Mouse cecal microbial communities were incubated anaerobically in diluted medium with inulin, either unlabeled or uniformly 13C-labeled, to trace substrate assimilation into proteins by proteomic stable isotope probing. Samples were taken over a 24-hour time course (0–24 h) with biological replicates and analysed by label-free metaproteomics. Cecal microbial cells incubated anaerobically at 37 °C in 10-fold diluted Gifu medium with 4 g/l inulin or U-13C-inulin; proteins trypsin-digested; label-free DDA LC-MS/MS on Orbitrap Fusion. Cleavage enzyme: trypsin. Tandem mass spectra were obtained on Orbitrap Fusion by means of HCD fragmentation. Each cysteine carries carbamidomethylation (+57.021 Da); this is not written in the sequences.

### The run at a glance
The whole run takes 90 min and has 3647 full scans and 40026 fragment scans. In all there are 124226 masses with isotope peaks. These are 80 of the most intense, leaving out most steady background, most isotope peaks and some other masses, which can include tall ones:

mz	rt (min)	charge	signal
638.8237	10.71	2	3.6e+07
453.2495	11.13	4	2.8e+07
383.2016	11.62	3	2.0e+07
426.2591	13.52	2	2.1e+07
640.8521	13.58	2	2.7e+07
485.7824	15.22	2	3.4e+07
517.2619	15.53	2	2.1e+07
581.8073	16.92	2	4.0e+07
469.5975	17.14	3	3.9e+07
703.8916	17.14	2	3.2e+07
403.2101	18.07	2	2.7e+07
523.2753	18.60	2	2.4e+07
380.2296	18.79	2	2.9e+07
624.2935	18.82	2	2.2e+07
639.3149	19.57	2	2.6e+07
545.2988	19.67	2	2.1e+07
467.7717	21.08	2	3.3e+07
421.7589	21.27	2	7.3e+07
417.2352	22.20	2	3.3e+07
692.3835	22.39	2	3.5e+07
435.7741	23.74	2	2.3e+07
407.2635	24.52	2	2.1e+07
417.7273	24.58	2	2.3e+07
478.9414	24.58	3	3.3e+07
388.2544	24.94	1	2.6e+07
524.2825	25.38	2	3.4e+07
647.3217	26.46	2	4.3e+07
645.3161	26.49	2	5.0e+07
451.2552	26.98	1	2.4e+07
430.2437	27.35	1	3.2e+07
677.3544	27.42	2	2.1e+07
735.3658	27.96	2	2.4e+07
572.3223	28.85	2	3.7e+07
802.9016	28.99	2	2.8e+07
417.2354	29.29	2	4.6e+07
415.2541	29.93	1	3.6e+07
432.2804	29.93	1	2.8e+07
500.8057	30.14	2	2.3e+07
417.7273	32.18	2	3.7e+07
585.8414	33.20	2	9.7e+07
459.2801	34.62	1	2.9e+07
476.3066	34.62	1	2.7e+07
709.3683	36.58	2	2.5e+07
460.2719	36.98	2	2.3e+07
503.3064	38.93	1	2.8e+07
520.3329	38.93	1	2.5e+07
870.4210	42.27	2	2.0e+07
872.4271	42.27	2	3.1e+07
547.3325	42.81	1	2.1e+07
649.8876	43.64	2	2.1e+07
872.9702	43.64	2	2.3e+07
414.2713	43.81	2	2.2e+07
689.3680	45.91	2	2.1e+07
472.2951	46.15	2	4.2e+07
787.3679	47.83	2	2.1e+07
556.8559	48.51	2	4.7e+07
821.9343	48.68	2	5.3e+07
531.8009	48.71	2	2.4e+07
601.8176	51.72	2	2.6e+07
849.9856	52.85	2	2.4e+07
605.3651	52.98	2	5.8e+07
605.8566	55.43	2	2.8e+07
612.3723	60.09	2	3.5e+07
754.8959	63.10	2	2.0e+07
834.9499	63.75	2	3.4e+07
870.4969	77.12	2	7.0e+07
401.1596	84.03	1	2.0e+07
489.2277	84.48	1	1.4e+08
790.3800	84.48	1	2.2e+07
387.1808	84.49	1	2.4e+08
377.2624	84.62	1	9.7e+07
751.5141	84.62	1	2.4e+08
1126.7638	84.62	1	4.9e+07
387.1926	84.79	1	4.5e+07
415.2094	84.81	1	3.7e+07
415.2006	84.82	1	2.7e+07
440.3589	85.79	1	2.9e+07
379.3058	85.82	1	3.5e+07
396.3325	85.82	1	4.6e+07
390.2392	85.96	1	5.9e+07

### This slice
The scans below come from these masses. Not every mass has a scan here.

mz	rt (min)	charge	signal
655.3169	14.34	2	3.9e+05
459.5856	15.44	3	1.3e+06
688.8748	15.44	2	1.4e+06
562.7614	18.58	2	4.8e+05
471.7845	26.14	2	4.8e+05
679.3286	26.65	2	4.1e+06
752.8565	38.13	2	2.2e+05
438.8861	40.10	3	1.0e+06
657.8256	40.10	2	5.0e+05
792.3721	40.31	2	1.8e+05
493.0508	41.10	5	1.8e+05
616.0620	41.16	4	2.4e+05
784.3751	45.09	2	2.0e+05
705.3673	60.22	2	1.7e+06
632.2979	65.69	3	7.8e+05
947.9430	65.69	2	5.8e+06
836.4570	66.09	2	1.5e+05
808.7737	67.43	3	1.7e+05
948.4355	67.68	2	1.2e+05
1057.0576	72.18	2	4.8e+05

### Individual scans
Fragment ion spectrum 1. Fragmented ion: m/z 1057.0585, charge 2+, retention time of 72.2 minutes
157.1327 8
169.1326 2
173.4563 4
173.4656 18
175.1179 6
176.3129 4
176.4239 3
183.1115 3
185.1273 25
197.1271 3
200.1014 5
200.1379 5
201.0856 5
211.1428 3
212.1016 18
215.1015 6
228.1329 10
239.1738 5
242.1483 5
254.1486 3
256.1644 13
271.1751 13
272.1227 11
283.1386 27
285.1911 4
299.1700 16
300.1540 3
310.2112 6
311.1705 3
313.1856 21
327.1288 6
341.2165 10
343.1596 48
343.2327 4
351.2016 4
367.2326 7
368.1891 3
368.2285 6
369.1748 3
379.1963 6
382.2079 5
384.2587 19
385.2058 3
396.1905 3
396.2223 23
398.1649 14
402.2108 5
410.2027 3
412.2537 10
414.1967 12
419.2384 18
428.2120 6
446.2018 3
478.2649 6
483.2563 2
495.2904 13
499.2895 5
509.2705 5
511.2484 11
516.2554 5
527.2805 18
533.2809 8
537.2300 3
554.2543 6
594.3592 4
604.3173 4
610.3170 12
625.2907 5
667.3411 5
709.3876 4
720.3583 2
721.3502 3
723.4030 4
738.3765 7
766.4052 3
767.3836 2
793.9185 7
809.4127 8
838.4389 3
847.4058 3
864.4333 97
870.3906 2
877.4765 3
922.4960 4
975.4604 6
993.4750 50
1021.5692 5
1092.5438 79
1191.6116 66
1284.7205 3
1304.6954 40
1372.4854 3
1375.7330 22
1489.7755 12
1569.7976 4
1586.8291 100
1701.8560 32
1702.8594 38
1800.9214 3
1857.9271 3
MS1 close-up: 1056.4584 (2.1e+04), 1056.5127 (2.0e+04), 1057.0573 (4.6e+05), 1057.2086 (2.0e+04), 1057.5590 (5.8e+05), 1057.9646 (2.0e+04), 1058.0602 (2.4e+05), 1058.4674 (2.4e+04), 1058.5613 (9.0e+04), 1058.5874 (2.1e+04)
Likeliest peptide: not identified

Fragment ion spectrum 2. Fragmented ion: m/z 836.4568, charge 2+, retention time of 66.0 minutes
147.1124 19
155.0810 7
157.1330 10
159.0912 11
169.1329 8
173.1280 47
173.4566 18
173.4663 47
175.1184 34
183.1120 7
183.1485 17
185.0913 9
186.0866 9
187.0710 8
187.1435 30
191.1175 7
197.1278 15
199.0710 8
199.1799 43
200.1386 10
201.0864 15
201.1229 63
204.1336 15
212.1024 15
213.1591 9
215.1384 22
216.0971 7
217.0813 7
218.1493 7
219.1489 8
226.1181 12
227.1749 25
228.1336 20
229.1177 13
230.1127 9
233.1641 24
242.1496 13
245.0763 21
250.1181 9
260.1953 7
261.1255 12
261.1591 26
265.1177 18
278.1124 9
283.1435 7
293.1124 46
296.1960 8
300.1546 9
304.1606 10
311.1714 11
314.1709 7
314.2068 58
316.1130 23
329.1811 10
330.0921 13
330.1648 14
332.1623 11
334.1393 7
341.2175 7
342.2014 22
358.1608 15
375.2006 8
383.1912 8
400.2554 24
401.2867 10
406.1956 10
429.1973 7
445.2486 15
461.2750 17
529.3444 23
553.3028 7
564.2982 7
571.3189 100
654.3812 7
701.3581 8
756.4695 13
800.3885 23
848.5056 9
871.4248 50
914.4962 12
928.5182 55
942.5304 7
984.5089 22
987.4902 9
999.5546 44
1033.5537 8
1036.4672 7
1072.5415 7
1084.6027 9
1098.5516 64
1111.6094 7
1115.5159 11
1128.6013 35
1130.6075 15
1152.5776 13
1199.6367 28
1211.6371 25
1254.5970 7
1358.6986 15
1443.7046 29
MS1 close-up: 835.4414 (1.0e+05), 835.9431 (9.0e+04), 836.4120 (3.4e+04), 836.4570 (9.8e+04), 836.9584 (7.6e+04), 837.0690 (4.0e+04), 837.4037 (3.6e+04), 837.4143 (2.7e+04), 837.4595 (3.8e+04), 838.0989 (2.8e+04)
Likeliest peptide: TVLFINLANDPAVER (99%)
Peak annotations: {"571.3189": "y5", "1098.5516": "y10", "201.1229": "b2", "314.2068": "b3", "871.4248": "y8", "173.1280": "a2", "175.1184": "y1", "1211.6371": "y11", "800.3885": "y7", "984.5089": "y9", "461.2750": "b4", "1358.6986": "y12", "304.1606": "y2", "300.1546": "int AVE", "375.2006": "int FIN", "383.1912": "int DPAV", "296.1960": "b3-H2O", "183.1120": "b2-H2O", "341.2175": "int INL", "553.3028": "y5-H2O"}

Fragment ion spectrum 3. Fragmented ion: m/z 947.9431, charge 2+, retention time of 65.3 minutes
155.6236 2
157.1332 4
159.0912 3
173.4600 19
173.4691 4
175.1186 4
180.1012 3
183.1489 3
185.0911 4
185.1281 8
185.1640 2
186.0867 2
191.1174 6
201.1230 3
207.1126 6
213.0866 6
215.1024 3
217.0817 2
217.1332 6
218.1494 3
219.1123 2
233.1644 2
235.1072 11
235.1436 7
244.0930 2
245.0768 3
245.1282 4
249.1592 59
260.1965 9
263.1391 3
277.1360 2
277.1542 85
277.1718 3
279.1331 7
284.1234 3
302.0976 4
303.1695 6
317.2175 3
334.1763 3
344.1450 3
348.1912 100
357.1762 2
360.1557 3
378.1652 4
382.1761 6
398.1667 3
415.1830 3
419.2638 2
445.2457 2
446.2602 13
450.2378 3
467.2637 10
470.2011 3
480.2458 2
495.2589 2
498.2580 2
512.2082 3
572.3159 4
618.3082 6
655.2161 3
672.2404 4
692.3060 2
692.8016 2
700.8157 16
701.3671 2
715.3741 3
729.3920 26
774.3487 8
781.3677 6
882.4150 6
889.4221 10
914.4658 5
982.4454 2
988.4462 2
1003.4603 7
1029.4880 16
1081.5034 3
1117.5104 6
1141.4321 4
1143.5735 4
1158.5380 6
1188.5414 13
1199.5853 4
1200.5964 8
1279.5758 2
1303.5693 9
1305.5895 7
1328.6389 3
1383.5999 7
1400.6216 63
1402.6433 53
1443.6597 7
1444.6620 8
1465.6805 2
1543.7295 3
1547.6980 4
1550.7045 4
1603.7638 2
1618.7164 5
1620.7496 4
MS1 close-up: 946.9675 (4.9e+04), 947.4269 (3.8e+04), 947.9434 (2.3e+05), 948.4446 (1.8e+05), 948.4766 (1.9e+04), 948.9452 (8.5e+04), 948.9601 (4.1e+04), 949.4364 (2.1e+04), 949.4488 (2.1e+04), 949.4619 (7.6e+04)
Likeliest peptide: IYAFPDANNCPWGELK (99%)
Peak annotations: {"348.1912": "b3", "277.1542": "b2", "1400.6216": "y12", "249.1592": "a2", "729.3920": "y6", "700.8157": "y12^2", "1188.5414": "y10", "446.2602": "y4", "235.1072": "int YA", "467.2637": "a4", "889.4221": "y7", "1303.5693": "y11", "260.1965": "y2", "774.3487": "y13^2", "1383.5999": "y12-NH3", "1003.4603": "y8", "213.0866": "int PD", "1117.5104": "y9", "207.1126": "int YA-CO", "191.1174": "int AF-CO", "382.1761": "int YAF", "217.1332": "int FP-CO", "1618.7164": "y14", "1547.6980": "y13", "672.2404": "int PDANNC", "245.1282": "int FP", "185.0911": "int PD-CO", "470.2011": "int PWGE", "360.1557": "int FPD", "398.1667": "int PDAN", "159.0912": "immonium W", "512.2082": "int PDANN", "284.1234": "int PDA", "692.8016": "y12-NH3^2 M+1", "186.0867": "int AN", "219.1123": "int AF", "692.3060": "y12-NH3^2", "988.4462": "b9-H2O", "495.2589": "b4"}

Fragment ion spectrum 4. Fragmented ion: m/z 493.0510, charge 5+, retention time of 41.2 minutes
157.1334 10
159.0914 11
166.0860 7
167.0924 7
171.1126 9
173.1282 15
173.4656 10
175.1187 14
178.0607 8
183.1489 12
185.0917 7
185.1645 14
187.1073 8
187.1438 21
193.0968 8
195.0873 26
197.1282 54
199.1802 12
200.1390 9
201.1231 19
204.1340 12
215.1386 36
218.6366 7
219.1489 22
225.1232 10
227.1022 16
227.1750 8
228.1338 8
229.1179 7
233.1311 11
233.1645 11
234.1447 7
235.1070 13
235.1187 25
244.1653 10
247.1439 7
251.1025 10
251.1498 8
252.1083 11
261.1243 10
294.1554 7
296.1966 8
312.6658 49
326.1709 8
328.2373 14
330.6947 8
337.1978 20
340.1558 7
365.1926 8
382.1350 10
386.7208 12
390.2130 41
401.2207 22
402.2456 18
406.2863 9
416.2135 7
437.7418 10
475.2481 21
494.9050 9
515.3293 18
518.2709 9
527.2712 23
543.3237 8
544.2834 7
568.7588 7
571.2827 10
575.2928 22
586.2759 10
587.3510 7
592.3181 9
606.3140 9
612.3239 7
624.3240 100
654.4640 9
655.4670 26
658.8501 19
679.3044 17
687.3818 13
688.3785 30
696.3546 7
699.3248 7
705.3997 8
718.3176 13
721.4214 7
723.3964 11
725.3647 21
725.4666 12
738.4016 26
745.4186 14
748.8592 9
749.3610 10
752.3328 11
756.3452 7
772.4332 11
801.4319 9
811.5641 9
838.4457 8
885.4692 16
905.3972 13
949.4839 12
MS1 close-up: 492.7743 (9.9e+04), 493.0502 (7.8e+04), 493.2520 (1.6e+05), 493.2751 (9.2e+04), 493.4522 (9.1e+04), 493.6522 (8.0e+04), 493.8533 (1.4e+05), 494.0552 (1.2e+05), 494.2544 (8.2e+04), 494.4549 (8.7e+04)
Likeliest peptide: ELVGHGIQPSIHEDPEVPHWGK (90%)
Peak annotations: {"624.3240": "y5", "312.6658": "y5^2", "390.2130": "y3", "215.1386": "a2", "688.3785": "b7-H2O", "527.2712": "y4", "575.2928": "b6-H2O", "475.2481": "y8^2", "679.3044": "int PSIHED", "949.4839": "y8", "204.1340": "y2", "252.1083": "int GHG", "723.3964": "y6", "159.0914": "immonium W", "382.1350": "int HED", "225.1232": "b2-H2O", "518.2709": "b5-H2O", "187.1073": "y2-NH3", "326.1709": "int PEV", "365.1926": "int GHGI", "294.1554": "int VGH"}

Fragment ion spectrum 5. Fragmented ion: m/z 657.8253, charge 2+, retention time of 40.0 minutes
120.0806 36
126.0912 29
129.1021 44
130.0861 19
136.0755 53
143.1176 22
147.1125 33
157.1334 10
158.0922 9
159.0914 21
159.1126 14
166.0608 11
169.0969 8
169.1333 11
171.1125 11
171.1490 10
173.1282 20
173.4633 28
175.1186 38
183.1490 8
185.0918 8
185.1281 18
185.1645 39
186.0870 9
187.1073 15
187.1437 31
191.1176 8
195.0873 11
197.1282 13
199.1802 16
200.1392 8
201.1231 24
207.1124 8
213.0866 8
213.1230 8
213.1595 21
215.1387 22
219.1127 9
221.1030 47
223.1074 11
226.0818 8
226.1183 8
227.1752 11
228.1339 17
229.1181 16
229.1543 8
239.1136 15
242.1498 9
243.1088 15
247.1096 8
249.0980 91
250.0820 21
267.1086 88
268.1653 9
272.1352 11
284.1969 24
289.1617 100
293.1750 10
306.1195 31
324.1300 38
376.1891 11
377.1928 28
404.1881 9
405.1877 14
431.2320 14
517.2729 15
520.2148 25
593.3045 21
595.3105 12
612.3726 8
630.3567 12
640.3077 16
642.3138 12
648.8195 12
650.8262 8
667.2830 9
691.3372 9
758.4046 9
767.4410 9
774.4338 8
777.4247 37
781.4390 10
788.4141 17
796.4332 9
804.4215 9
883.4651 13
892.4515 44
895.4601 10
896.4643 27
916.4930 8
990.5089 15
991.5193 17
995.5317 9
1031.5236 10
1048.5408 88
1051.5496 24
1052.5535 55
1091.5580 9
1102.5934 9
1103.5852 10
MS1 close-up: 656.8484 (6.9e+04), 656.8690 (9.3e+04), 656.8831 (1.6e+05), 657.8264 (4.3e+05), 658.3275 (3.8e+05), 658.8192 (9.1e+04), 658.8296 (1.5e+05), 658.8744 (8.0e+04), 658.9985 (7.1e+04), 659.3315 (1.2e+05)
Likeliest peptide: EHGVDFLLDNR (99%)
Peak annotations: {"289.1617": "y2", "249.0980": "b2-H2O", "1048.5408": "y9", "267.1086": "b2", "892.4515": "y7", "324.1300": "b3", "175.1186": "y1", "777.4247": "y6", "120.0806": "immonium F", "306.1195": "b3-H2O", "520.2148": "b5-H2O", "593.3045": "y10^2", "991.5193": "y8", "239.1136": "a2", "517.2729": "y4", "405.1877": "b4-H2O", "648.8195": "p-H2O^2", "630.3567": "y5", "376.1891": "int DFL", "272.1352": "y2-NH3", "1031.5236": "y9-NH3", "404.1881": "y3", "667.2830": "b6-H2O", "158.0922": "y1-NH3"}

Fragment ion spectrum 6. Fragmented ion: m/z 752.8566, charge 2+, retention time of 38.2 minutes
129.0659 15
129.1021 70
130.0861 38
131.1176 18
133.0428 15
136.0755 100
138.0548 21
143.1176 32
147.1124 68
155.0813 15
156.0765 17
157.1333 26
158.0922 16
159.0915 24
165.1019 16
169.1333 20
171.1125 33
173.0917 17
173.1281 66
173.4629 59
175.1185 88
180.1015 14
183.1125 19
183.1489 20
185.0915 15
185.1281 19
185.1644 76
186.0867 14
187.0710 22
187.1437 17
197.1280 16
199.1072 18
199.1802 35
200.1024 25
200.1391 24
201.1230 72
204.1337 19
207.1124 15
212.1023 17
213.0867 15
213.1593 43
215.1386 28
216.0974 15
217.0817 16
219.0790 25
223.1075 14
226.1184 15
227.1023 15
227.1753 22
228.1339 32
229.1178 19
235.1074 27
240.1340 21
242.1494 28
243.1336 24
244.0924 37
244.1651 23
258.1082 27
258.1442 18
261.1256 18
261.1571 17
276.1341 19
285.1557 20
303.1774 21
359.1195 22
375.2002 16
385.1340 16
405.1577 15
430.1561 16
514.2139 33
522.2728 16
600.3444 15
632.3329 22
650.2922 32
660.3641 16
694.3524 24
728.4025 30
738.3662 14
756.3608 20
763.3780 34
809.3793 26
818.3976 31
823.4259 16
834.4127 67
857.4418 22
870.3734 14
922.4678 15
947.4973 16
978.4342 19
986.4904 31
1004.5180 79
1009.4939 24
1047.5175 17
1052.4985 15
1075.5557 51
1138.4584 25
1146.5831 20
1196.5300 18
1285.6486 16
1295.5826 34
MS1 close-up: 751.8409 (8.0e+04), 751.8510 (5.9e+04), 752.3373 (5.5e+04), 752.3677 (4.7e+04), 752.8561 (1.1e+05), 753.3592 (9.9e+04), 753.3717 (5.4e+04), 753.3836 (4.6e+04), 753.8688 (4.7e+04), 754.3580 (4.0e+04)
Likeliest peptide: unknown

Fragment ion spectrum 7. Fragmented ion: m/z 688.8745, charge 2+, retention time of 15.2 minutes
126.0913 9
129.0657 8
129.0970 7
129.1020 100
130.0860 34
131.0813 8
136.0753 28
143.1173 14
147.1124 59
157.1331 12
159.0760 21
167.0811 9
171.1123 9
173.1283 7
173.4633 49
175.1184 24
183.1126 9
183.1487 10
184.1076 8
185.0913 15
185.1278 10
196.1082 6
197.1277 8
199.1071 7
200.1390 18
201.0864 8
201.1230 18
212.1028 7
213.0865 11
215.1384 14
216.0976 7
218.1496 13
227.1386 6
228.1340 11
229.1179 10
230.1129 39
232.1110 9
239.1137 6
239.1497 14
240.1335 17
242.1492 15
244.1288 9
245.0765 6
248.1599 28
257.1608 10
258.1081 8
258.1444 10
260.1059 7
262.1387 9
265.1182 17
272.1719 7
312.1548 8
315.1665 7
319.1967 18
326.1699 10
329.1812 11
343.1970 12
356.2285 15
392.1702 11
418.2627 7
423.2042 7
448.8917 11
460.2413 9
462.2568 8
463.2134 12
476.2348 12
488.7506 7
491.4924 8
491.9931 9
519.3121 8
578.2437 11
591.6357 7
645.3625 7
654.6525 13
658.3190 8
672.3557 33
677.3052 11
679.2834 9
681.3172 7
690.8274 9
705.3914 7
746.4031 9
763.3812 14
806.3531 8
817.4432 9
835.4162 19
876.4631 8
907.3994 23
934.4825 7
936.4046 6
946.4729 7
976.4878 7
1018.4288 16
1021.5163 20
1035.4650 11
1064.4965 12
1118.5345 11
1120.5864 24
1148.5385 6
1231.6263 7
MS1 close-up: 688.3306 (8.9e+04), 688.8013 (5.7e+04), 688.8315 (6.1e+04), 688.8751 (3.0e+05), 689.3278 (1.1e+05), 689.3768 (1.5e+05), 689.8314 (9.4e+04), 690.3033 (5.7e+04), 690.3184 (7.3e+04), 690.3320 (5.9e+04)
Likeliest peptide: KQVSVYPVEEAK (99%)
Peak annotations: {"129.1020": "y1-H2O", "147.1124": "y1", "130.0860": "y1-NH3", "672.3557": "y6", "136.0753": "immonium Y", "1120.5864": "y10", "1021.5163": "y9", "835.4162": "y7", "201.1230": "y2-NH3", "200.1390": "y2-H2O", "240.1335": "b2-NH3", "356.2285": "b3", "239.1497": "b2-H2O", "218.1496": "y2", "476.2348": "y4", "329.1812": "y3-H2O", "257.1608": "b2", "326.1699": "int PVE", "934.4825": "y8", "1231.6263": "y11-NH3", "705.3914": "b6", "315.1665": "int QVS"}

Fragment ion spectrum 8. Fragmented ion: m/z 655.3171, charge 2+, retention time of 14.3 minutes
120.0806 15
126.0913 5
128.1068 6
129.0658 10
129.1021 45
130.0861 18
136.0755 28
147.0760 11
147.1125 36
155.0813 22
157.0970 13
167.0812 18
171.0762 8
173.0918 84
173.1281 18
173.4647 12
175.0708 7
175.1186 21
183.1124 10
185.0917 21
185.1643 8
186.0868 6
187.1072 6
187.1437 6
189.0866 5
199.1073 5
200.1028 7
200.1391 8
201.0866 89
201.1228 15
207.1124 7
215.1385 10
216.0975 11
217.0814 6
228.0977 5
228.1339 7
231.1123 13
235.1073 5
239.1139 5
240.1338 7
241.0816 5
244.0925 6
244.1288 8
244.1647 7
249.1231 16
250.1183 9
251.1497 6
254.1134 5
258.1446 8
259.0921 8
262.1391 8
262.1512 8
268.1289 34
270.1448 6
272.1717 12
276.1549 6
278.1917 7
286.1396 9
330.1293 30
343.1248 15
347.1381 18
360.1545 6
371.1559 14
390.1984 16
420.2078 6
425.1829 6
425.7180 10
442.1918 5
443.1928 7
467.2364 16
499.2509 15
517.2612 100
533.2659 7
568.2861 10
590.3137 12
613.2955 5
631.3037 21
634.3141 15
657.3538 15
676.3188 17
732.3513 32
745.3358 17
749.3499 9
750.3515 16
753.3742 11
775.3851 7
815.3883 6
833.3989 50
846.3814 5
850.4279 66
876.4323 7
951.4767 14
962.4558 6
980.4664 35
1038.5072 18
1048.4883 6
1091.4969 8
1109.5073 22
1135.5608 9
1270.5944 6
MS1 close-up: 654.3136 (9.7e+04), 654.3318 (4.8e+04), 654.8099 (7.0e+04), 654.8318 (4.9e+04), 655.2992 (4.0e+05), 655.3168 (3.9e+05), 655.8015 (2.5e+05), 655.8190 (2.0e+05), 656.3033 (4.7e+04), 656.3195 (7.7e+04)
Likeliest peptide: SSPSTPYTVNEK (99%)
Peak annotations: {"850.4279": "y7", "833.3989": "y7-NH3", "129.1021": "y1-H2O", "147.1125": "y1", "268.1289": "int PST-H2O", "136.0755": "immonium Y", "130.0861": "y1-NH3", "1038.5072": "y9", "390.1984": "y3", "467.2364": "y8-H2O^2", "951.4767": "y8", "590.3137": "y5", "147.0760": "a2", "753.3742": "y6", "425.7180": "y7^2", "568.2861": "y10^2", "286.1396": "int PST", "1135.5608": "y10", "258.1446": "y2-H2O", "244.1288": "a3", "175.0708": "b2", "276.1549": "y2", "254.1134": "b3-H2O", "442.1918": "b5-H2O"}

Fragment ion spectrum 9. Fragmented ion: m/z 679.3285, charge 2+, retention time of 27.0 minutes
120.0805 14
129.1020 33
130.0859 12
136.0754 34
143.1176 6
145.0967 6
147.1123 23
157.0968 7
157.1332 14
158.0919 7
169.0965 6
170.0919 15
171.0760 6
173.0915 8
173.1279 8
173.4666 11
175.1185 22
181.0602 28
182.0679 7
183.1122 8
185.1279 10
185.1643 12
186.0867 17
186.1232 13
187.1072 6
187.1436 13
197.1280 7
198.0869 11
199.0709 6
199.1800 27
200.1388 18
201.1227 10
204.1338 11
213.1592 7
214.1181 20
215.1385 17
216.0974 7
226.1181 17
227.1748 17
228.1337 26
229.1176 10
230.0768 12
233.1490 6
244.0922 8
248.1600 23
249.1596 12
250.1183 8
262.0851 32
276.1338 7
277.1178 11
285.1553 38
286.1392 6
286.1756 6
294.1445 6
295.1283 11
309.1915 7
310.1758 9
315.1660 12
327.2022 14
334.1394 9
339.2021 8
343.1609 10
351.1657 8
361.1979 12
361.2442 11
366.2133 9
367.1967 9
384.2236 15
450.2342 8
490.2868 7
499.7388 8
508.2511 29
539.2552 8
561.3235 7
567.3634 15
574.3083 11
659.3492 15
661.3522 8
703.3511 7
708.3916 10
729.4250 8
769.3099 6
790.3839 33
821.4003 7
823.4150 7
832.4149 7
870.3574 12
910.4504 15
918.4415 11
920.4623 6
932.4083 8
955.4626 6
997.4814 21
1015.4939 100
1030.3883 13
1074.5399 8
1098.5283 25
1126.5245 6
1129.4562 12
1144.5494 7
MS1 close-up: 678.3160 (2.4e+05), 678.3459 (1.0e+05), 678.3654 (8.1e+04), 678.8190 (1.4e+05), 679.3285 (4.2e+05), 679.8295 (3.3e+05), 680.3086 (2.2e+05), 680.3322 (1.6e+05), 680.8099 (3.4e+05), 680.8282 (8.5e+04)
Likeliest peptide: GGVEPQSENVWR (99%)
Peak annotations: {"1015.4939": "y8", "790.3839": "y6", "508.2511": "y8^2", "175.1185": "y1", "997.4814": "y8-H2O", "214.1181": "b3", "186.1232": "a3", "315.1660": "a4", "361.1979": "y2", "918.4415": "y7", "574.3083": "y4", "343.1609": "b4", "499.7388": "y8-NH3^2", "158.0919": "y1-NH3", "703.3511": "y5", "1126.5245": "y9-H2O", "286.1392": "int GVE"}
Probable co-eluting peptide: NM(ox)TSSDFAEITK [z=2] - y1 147.1123, y2 248.1600, b2 262.0851, y3 361.2442, y4 490.2868, y5 561.3235, y6 708.3916, y7 823.4150, y8 910.4504, y10 1098.5283

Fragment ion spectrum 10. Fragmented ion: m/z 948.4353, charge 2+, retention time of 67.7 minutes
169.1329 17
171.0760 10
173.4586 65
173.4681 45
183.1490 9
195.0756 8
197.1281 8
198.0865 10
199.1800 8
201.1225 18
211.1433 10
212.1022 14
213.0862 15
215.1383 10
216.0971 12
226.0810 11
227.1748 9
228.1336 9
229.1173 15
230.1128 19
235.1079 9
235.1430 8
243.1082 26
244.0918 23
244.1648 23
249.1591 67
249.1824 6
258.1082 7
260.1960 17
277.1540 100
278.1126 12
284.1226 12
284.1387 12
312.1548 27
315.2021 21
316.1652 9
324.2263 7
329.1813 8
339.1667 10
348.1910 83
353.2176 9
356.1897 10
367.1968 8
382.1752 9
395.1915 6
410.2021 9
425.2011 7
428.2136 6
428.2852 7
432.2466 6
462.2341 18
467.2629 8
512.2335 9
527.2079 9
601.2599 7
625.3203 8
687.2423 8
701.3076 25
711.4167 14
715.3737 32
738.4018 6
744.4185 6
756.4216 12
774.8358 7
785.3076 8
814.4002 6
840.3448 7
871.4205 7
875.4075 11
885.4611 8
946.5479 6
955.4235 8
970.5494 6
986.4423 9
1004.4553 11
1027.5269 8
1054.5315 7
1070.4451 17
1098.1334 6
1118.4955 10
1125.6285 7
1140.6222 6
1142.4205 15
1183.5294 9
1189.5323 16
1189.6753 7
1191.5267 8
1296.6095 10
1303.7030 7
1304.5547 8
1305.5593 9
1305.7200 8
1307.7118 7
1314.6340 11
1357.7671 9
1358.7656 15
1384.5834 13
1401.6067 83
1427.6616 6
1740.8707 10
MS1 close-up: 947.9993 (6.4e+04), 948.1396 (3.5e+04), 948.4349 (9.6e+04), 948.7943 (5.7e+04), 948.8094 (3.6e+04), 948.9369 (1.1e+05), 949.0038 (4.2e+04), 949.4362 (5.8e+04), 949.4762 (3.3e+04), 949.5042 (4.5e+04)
Compared with scan 3, this peptide measures about 0.98 Da heavier. Recurring here: scan 3's b2, b3 and y2. Moved by the same mass: scan 3's y8 to 1004.4553, y9 to 1118.4955, y10 to 1189.5323, y11 to 1304.5547, y12 to 1401.6067.
Likeliest peptide: IYAFPDANN(deam)CPWGELK (70%); IYAFPDAN(deam)NCPWGELK (25%)
Peak annotations under the best match: {"277.1540": "b2", "348.1910": "b3", "1401.6067": "y12", "249.1591": "a2", "701.3076": "y12^2", "260.1960": "y2", "1189.5323": "y10", "1384.5834": "y12-NH3", "284.1226": "int PDA", "1004.4553": "y8", "1118.4955": "y9", "1305.5593": "y11 M+1", "986.4423": "y8-H2O", "316.1652": "int AFP", "382.1752": "int YAF", "1304.5547": "y11", "774.8358": "y13^2"}

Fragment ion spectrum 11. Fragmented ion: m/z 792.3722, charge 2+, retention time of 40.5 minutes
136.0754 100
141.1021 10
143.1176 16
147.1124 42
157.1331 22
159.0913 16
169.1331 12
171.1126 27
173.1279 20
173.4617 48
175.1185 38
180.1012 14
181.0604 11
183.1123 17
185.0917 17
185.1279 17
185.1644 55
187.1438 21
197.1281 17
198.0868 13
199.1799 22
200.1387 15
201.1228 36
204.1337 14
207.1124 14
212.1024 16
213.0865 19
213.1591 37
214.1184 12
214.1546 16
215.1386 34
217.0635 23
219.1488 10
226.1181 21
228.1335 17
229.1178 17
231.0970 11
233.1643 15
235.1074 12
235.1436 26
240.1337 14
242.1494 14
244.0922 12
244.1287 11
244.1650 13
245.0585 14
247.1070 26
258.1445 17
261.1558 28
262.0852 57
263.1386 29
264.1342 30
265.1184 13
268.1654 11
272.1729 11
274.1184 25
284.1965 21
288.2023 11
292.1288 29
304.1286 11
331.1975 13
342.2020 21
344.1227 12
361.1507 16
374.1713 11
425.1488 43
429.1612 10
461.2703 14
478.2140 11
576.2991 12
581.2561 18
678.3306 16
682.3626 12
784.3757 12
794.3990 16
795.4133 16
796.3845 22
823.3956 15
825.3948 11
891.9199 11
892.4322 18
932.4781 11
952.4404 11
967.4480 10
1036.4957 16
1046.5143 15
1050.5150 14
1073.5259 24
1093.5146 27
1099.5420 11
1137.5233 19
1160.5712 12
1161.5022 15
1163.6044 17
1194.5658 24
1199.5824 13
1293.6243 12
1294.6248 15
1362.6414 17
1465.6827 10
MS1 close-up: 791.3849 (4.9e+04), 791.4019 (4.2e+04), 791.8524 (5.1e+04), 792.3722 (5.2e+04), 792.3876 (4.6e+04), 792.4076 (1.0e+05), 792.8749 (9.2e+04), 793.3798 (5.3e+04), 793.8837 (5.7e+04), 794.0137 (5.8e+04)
Likeliest peptide: M(ox)NYLNENIDSLNK (99%)
Peak annotations: {"136.0754": "immonium Y", "262.0852": "b2", "425.1488": "b3", "147.1124": "y1", "261.1558": "y2", "361.1507": "b3-CH4SO", "1046.5143": "y9", "245.0585": "b2-NH3", "461.2703": "y4", "198.0868": "b2-CH4SO", "576.2991": "y5", "932.4781": "y8", "244.1287": "y2-NH3"}

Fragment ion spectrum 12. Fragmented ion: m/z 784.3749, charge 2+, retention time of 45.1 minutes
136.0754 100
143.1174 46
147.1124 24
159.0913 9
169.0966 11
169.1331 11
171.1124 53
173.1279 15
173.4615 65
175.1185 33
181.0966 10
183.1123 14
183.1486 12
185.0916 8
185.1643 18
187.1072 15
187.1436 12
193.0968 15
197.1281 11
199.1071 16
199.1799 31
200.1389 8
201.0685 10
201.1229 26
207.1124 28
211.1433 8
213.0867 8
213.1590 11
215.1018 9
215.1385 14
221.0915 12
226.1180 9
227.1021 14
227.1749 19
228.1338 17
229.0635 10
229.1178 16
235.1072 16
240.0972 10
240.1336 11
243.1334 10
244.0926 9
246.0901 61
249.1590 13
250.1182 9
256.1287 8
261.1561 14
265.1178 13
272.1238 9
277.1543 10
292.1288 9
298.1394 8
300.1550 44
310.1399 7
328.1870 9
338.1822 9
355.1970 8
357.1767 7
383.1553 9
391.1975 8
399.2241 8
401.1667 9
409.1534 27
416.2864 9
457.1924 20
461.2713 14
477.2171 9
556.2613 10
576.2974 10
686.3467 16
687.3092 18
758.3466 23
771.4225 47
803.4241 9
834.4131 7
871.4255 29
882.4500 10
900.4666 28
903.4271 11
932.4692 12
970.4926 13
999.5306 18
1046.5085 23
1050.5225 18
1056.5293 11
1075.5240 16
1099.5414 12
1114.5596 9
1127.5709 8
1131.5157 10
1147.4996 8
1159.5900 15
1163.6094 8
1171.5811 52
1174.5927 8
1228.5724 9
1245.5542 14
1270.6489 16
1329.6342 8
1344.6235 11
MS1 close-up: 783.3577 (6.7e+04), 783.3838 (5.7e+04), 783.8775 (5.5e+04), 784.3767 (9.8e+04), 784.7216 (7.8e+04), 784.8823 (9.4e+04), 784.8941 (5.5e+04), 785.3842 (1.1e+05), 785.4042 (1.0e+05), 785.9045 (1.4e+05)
Against scan 11, this peptide measures about 15.99 Da lighter. Recurring here: scan 11's y1, y2, y4, y5, y8 and y9. Moved by the same mass: that scan's b2 to 246.0901, b3 to 409.1534.
Likeliest peptide: MNYLNENIDSLNK (99%)
Peak annotations: {"136.0754": "immonium Y", "246.0901": "b2", "409.1534": "b3", "147.1124": "y1", "1046.5085": "y9", "1159.5900": "y10", "461.2713": "y4", "261.1561": "y2", "932.4692": "y8", "229.0635": "b2-NH3", "576.2974": "y5", "803.4241": "y7"}

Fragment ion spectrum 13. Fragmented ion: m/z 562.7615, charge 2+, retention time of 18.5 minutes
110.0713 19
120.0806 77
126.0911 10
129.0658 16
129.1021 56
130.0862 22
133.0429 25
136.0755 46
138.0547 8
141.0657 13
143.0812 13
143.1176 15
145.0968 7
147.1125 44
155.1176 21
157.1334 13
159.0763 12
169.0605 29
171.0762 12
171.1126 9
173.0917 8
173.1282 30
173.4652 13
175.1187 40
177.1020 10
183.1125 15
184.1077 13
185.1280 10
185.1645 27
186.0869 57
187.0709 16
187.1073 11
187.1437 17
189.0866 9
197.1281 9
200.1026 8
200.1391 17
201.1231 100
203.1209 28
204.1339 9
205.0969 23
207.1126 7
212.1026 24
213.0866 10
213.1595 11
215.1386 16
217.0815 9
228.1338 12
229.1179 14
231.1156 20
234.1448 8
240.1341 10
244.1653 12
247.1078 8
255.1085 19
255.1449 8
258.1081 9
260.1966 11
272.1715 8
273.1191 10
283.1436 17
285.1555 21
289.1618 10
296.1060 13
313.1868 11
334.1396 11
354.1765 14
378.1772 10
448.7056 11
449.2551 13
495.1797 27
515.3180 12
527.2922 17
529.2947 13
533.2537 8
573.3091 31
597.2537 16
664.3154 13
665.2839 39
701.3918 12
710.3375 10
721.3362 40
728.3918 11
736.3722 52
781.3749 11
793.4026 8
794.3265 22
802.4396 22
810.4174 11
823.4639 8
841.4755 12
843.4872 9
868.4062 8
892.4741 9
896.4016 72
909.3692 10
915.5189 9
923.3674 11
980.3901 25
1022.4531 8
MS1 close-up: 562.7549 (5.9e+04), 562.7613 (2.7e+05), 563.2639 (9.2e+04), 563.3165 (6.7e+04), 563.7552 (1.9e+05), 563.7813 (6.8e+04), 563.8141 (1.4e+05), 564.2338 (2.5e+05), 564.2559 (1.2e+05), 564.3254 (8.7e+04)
Likeliest peptide: not identified

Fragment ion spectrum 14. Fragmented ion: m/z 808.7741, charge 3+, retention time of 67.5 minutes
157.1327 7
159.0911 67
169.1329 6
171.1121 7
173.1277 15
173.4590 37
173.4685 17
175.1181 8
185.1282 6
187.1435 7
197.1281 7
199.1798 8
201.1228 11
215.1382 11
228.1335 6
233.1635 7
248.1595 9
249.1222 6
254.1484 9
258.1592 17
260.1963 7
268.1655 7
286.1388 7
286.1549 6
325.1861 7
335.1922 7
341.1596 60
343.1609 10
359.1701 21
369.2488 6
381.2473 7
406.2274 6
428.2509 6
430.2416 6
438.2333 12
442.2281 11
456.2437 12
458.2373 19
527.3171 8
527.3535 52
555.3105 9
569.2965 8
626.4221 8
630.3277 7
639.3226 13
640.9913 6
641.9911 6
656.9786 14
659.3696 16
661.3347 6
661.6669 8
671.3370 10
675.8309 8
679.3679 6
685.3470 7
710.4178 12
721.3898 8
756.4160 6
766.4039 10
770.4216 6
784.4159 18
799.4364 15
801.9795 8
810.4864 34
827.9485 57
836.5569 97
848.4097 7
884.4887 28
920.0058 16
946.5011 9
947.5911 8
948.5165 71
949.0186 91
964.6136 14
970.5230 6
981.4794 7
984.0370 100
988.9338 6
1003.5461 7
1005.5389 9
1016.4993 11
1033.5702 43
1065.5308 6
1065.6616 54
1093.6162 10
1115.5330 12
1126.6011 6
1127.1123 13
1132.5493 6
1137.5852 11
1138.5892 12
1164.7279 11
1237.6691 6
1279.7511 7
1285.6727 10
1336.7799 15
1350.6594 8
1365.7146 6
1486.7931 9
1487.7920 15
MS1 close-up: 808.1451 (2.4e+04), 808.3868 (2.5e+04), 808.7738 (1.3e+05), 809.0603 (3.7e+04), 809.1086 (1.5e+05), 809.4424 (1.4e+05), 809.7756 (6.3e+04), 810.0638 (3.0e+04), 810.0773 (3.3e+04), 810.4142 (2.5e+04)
Likeliest peptide: ATWVAGALGGVRPEVMGIGPVASTK (99%)
Peak annotations: {"984.0370": "y21^2", "949.0186": "y20^2 M+1", "948.5165": "y20^2", "159.0911": "immonium W", "341.1596": "b3-H2O", "827.9485": "y17^2", "1033.5702": "y22^2", "884.4887": "y18^2", "359.1701": "b3", "458.2373": "b4", "920.0058": "y19^2", "659.3696": "y7", "799.4364": "y16^2", "1127.1123": "y23^2 M+1", "639.3226": "b7-H2O", "456.2437": "int PVAST", "1285.6727": "y13", "248.1595": "y2", "254.1484": "int GPV", "721.3898": "y14^2", "268.1655": "int IGP", "325.1861": "int GIGP", "335.1922": "y3", "406.2274": "y4", "1126.6011": "y23^2", "430.2416": "a4", "1365.7146": "b14", "228.1335": "int VAG", "770.4216": "b8"}

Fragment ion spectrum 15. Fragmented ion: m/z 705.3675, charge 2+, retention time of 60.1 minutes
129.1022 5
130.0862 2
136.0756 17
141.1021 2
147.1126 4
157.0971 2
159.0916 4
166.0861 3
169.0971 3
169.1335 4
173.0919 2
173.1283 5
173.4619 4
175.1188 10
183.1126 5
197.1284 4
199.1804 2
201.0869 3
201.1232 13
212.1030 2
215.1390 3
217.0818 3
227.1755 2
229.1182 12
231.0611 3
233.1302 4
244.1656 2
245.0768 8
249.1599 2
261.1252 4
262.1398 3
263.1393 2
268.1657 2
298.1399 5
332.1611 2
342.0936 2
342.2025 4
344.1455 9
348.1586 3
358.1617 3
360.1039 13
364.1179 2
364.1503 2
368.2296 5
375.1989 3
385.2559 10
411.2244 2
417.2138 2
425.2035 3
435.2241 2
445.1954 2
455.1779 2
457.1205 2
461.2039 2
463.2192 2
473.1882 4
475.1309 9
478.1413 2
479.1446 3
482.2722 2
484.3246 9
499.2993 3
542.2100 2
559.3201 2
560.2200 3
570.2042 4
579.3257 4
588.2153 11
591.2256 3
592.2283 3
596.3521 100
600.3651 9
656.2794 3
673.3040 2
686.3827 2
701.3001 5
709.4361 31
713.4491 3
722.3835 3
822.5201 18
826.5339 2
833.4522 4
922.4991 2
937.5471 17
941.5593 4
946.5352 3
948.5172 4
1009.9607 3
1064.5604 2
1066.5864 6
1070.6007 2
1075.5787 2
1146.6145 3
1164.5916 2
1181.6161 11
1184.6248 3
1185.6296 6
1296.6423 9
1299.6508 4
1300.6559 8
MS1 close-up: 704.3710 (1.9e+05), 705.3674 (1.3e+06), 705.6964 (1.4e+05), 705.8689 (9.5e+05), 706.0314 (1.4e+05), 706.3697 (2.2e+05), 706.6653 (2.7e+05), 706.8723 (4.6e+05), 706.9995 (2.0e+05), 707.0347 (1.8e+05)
Likeliest peptide: IDDEDLLPNPLR (99%)
Peak annotations: {"596.3521": "y5", "709.4361": "y6", "822.5201": "y7", "937.5471": "y8", "360.1039": "int DDE", "201.1232": "a2", "229.1182": "b2", "1181.6161": "y10", "588.2153": "b5", "175.1188": "y1", "385.2559": "y3", "475.1309": "int DDED", "344.1455": "b3", "1296.6423": "y11", "245.0768": "int DE", "1066.5864": "y9", "701.3001": "b6", "368.2296": "y3-NH3", "473.1882": "b4", "579.3257": "y5-NH3", "570.2042": "b5-H2O", "342.2025": "int DLL", "231.0611": "int DD", "560.2200": "a5", "499.2993": "y4", "217.0818": "int DE-CO", "358.1617": "int EDL", "212.1030": "int PN", "673.3040": "a6", "199.1804": "int LL-CO", "227.1755": "int LL", "482.2722": "y4-NH3", "445.1954": "a4", "455.1779": "b4-H2O", "1164.5916": "y10-NH3", "342.0936": "int DDE-H2O"}

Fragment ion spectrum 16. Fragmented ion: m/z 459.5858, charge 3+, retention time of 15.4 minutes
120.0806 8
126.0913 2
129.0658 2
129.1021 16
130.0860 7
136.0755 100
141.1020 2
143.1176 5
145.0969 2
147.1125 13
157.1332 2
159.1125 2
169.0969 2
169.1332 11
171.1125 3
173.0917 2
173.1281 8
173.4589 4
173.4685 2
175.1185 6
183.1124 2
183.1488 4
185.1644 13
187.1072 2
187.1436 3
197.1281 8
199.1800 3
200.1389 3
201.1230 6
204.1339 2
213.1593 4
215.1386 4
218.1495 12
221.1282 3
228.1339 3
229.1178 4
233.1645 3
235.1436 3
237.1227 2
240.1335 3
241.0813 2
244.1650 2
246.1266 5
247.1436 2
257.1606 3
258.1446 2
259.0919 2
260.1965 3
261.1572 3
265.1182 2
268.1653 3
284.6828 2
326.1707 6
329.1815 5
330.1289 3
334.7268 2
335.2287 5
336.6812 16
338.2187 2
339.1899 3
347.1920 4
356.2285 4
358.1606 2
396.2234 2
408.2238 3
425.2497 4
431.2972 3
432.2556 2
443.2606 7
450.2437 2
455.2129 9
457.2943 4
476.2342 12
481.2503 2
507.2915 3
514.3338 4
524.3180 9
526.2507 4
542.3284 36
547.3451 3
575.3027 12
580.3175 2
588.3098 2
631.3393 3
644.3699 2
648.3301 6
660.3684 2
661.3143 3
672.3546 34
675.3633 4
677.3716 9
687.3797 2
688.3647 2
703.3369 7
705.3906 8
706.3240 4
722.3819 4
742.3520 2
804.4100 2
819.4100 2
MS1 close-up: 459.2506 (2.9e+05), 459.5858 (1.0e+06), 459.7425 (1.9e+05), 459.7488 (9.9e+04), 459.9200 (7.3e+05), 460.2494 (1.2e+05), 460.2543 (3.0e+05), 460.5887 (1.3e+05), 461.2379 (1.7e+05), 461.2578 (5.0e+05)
Same neutral mass as scan 7, in a different charge state and at about the same time. Recurring here: scan 7's b2, b3, b6, y1, y2, y4 and y6.
Likeliest peptide: KQVSVYPVEEAK (99%)
Peak annotations: {"136.0755": "immonium Y", "542.3284": "b5", "672.3546": "y6", "129.1021": "y1-H2O", "336.6812": "y6^2", "147.1125": "y1", "218.1495": "y2", "476.2342": "y4", "575.3027": "y5", "169.1332": "int PV-CO", "524.3180": "b5-H2O", "455.2129": "int PVEE", "120.0806": "b2-H2O^2", "705.3906": "b6", "197.1281": "int PV", "130.0860": "y1-NH3", "443.2606": "b4", "201.1230": "y2-NH3", "326.1707": "int PVE", "329.1815": "y3-H2O", "356.2285": "b3", "514.3338": "a5", "347.1920": "y3", "425.2497": "b4-H2O", "526.2507": "int PVEEA", "229.1178": "int VE", "200.1389": "y2-H2O", "330.1289": "int EEA", "257.1606": "b2", "240.1335": "b2-NH3", "228.1339": "int QV", "169.0969": "int VS-H2O", "259.0919": "int EE", "358.1606": "int VEE", "187.1072": "int VS", "687.3797": "b6-H2O", "688.3647": "b6-NH3", "338.2187": "b3-H2O", "241.0813": "int EE-H2O", "159.1125": "int VS-CO"}

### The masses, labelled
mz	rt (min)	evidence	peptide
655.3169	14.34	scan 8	SSPSTPYTVNEK
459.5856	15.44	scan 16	KQVSVYPVEEAK
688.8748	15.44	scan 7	KQVSVYPVEEAK
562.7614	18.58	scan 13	unknown
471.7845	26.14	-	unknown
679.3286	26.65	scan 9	GGVEPQSENVWR
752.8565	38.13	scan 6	unknown
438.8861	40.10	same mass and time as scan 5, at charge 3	EHGVDFLLDNR
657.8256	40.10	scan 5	EHGVDFLLDNR
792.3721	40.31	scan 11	M(ox)NYLNENIDSLNK
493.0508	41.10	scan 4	ELVGHGIQPSIHEDPEVPHWGK
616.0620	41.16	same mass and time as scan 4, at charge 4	ELVGHGIQPSIHEDPEVPHWGK
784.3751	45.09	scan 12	MNYLNENIDSLNK
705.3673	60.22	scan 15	IDDEDLLPNPLR
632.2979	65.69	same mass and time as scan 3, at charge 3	IYAFPDANNCPWGELK
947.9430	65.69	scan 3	IYAFPDANNCPWGELK
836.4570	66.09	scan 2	TVLFINLANDPAVER
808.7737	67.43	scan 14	ATWVAGALGGVRPEVMGIGPVASTK
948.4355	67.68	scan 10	IYAFPDANN(deam)CPWGELK (site uncertain)
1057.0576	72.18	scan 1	unknown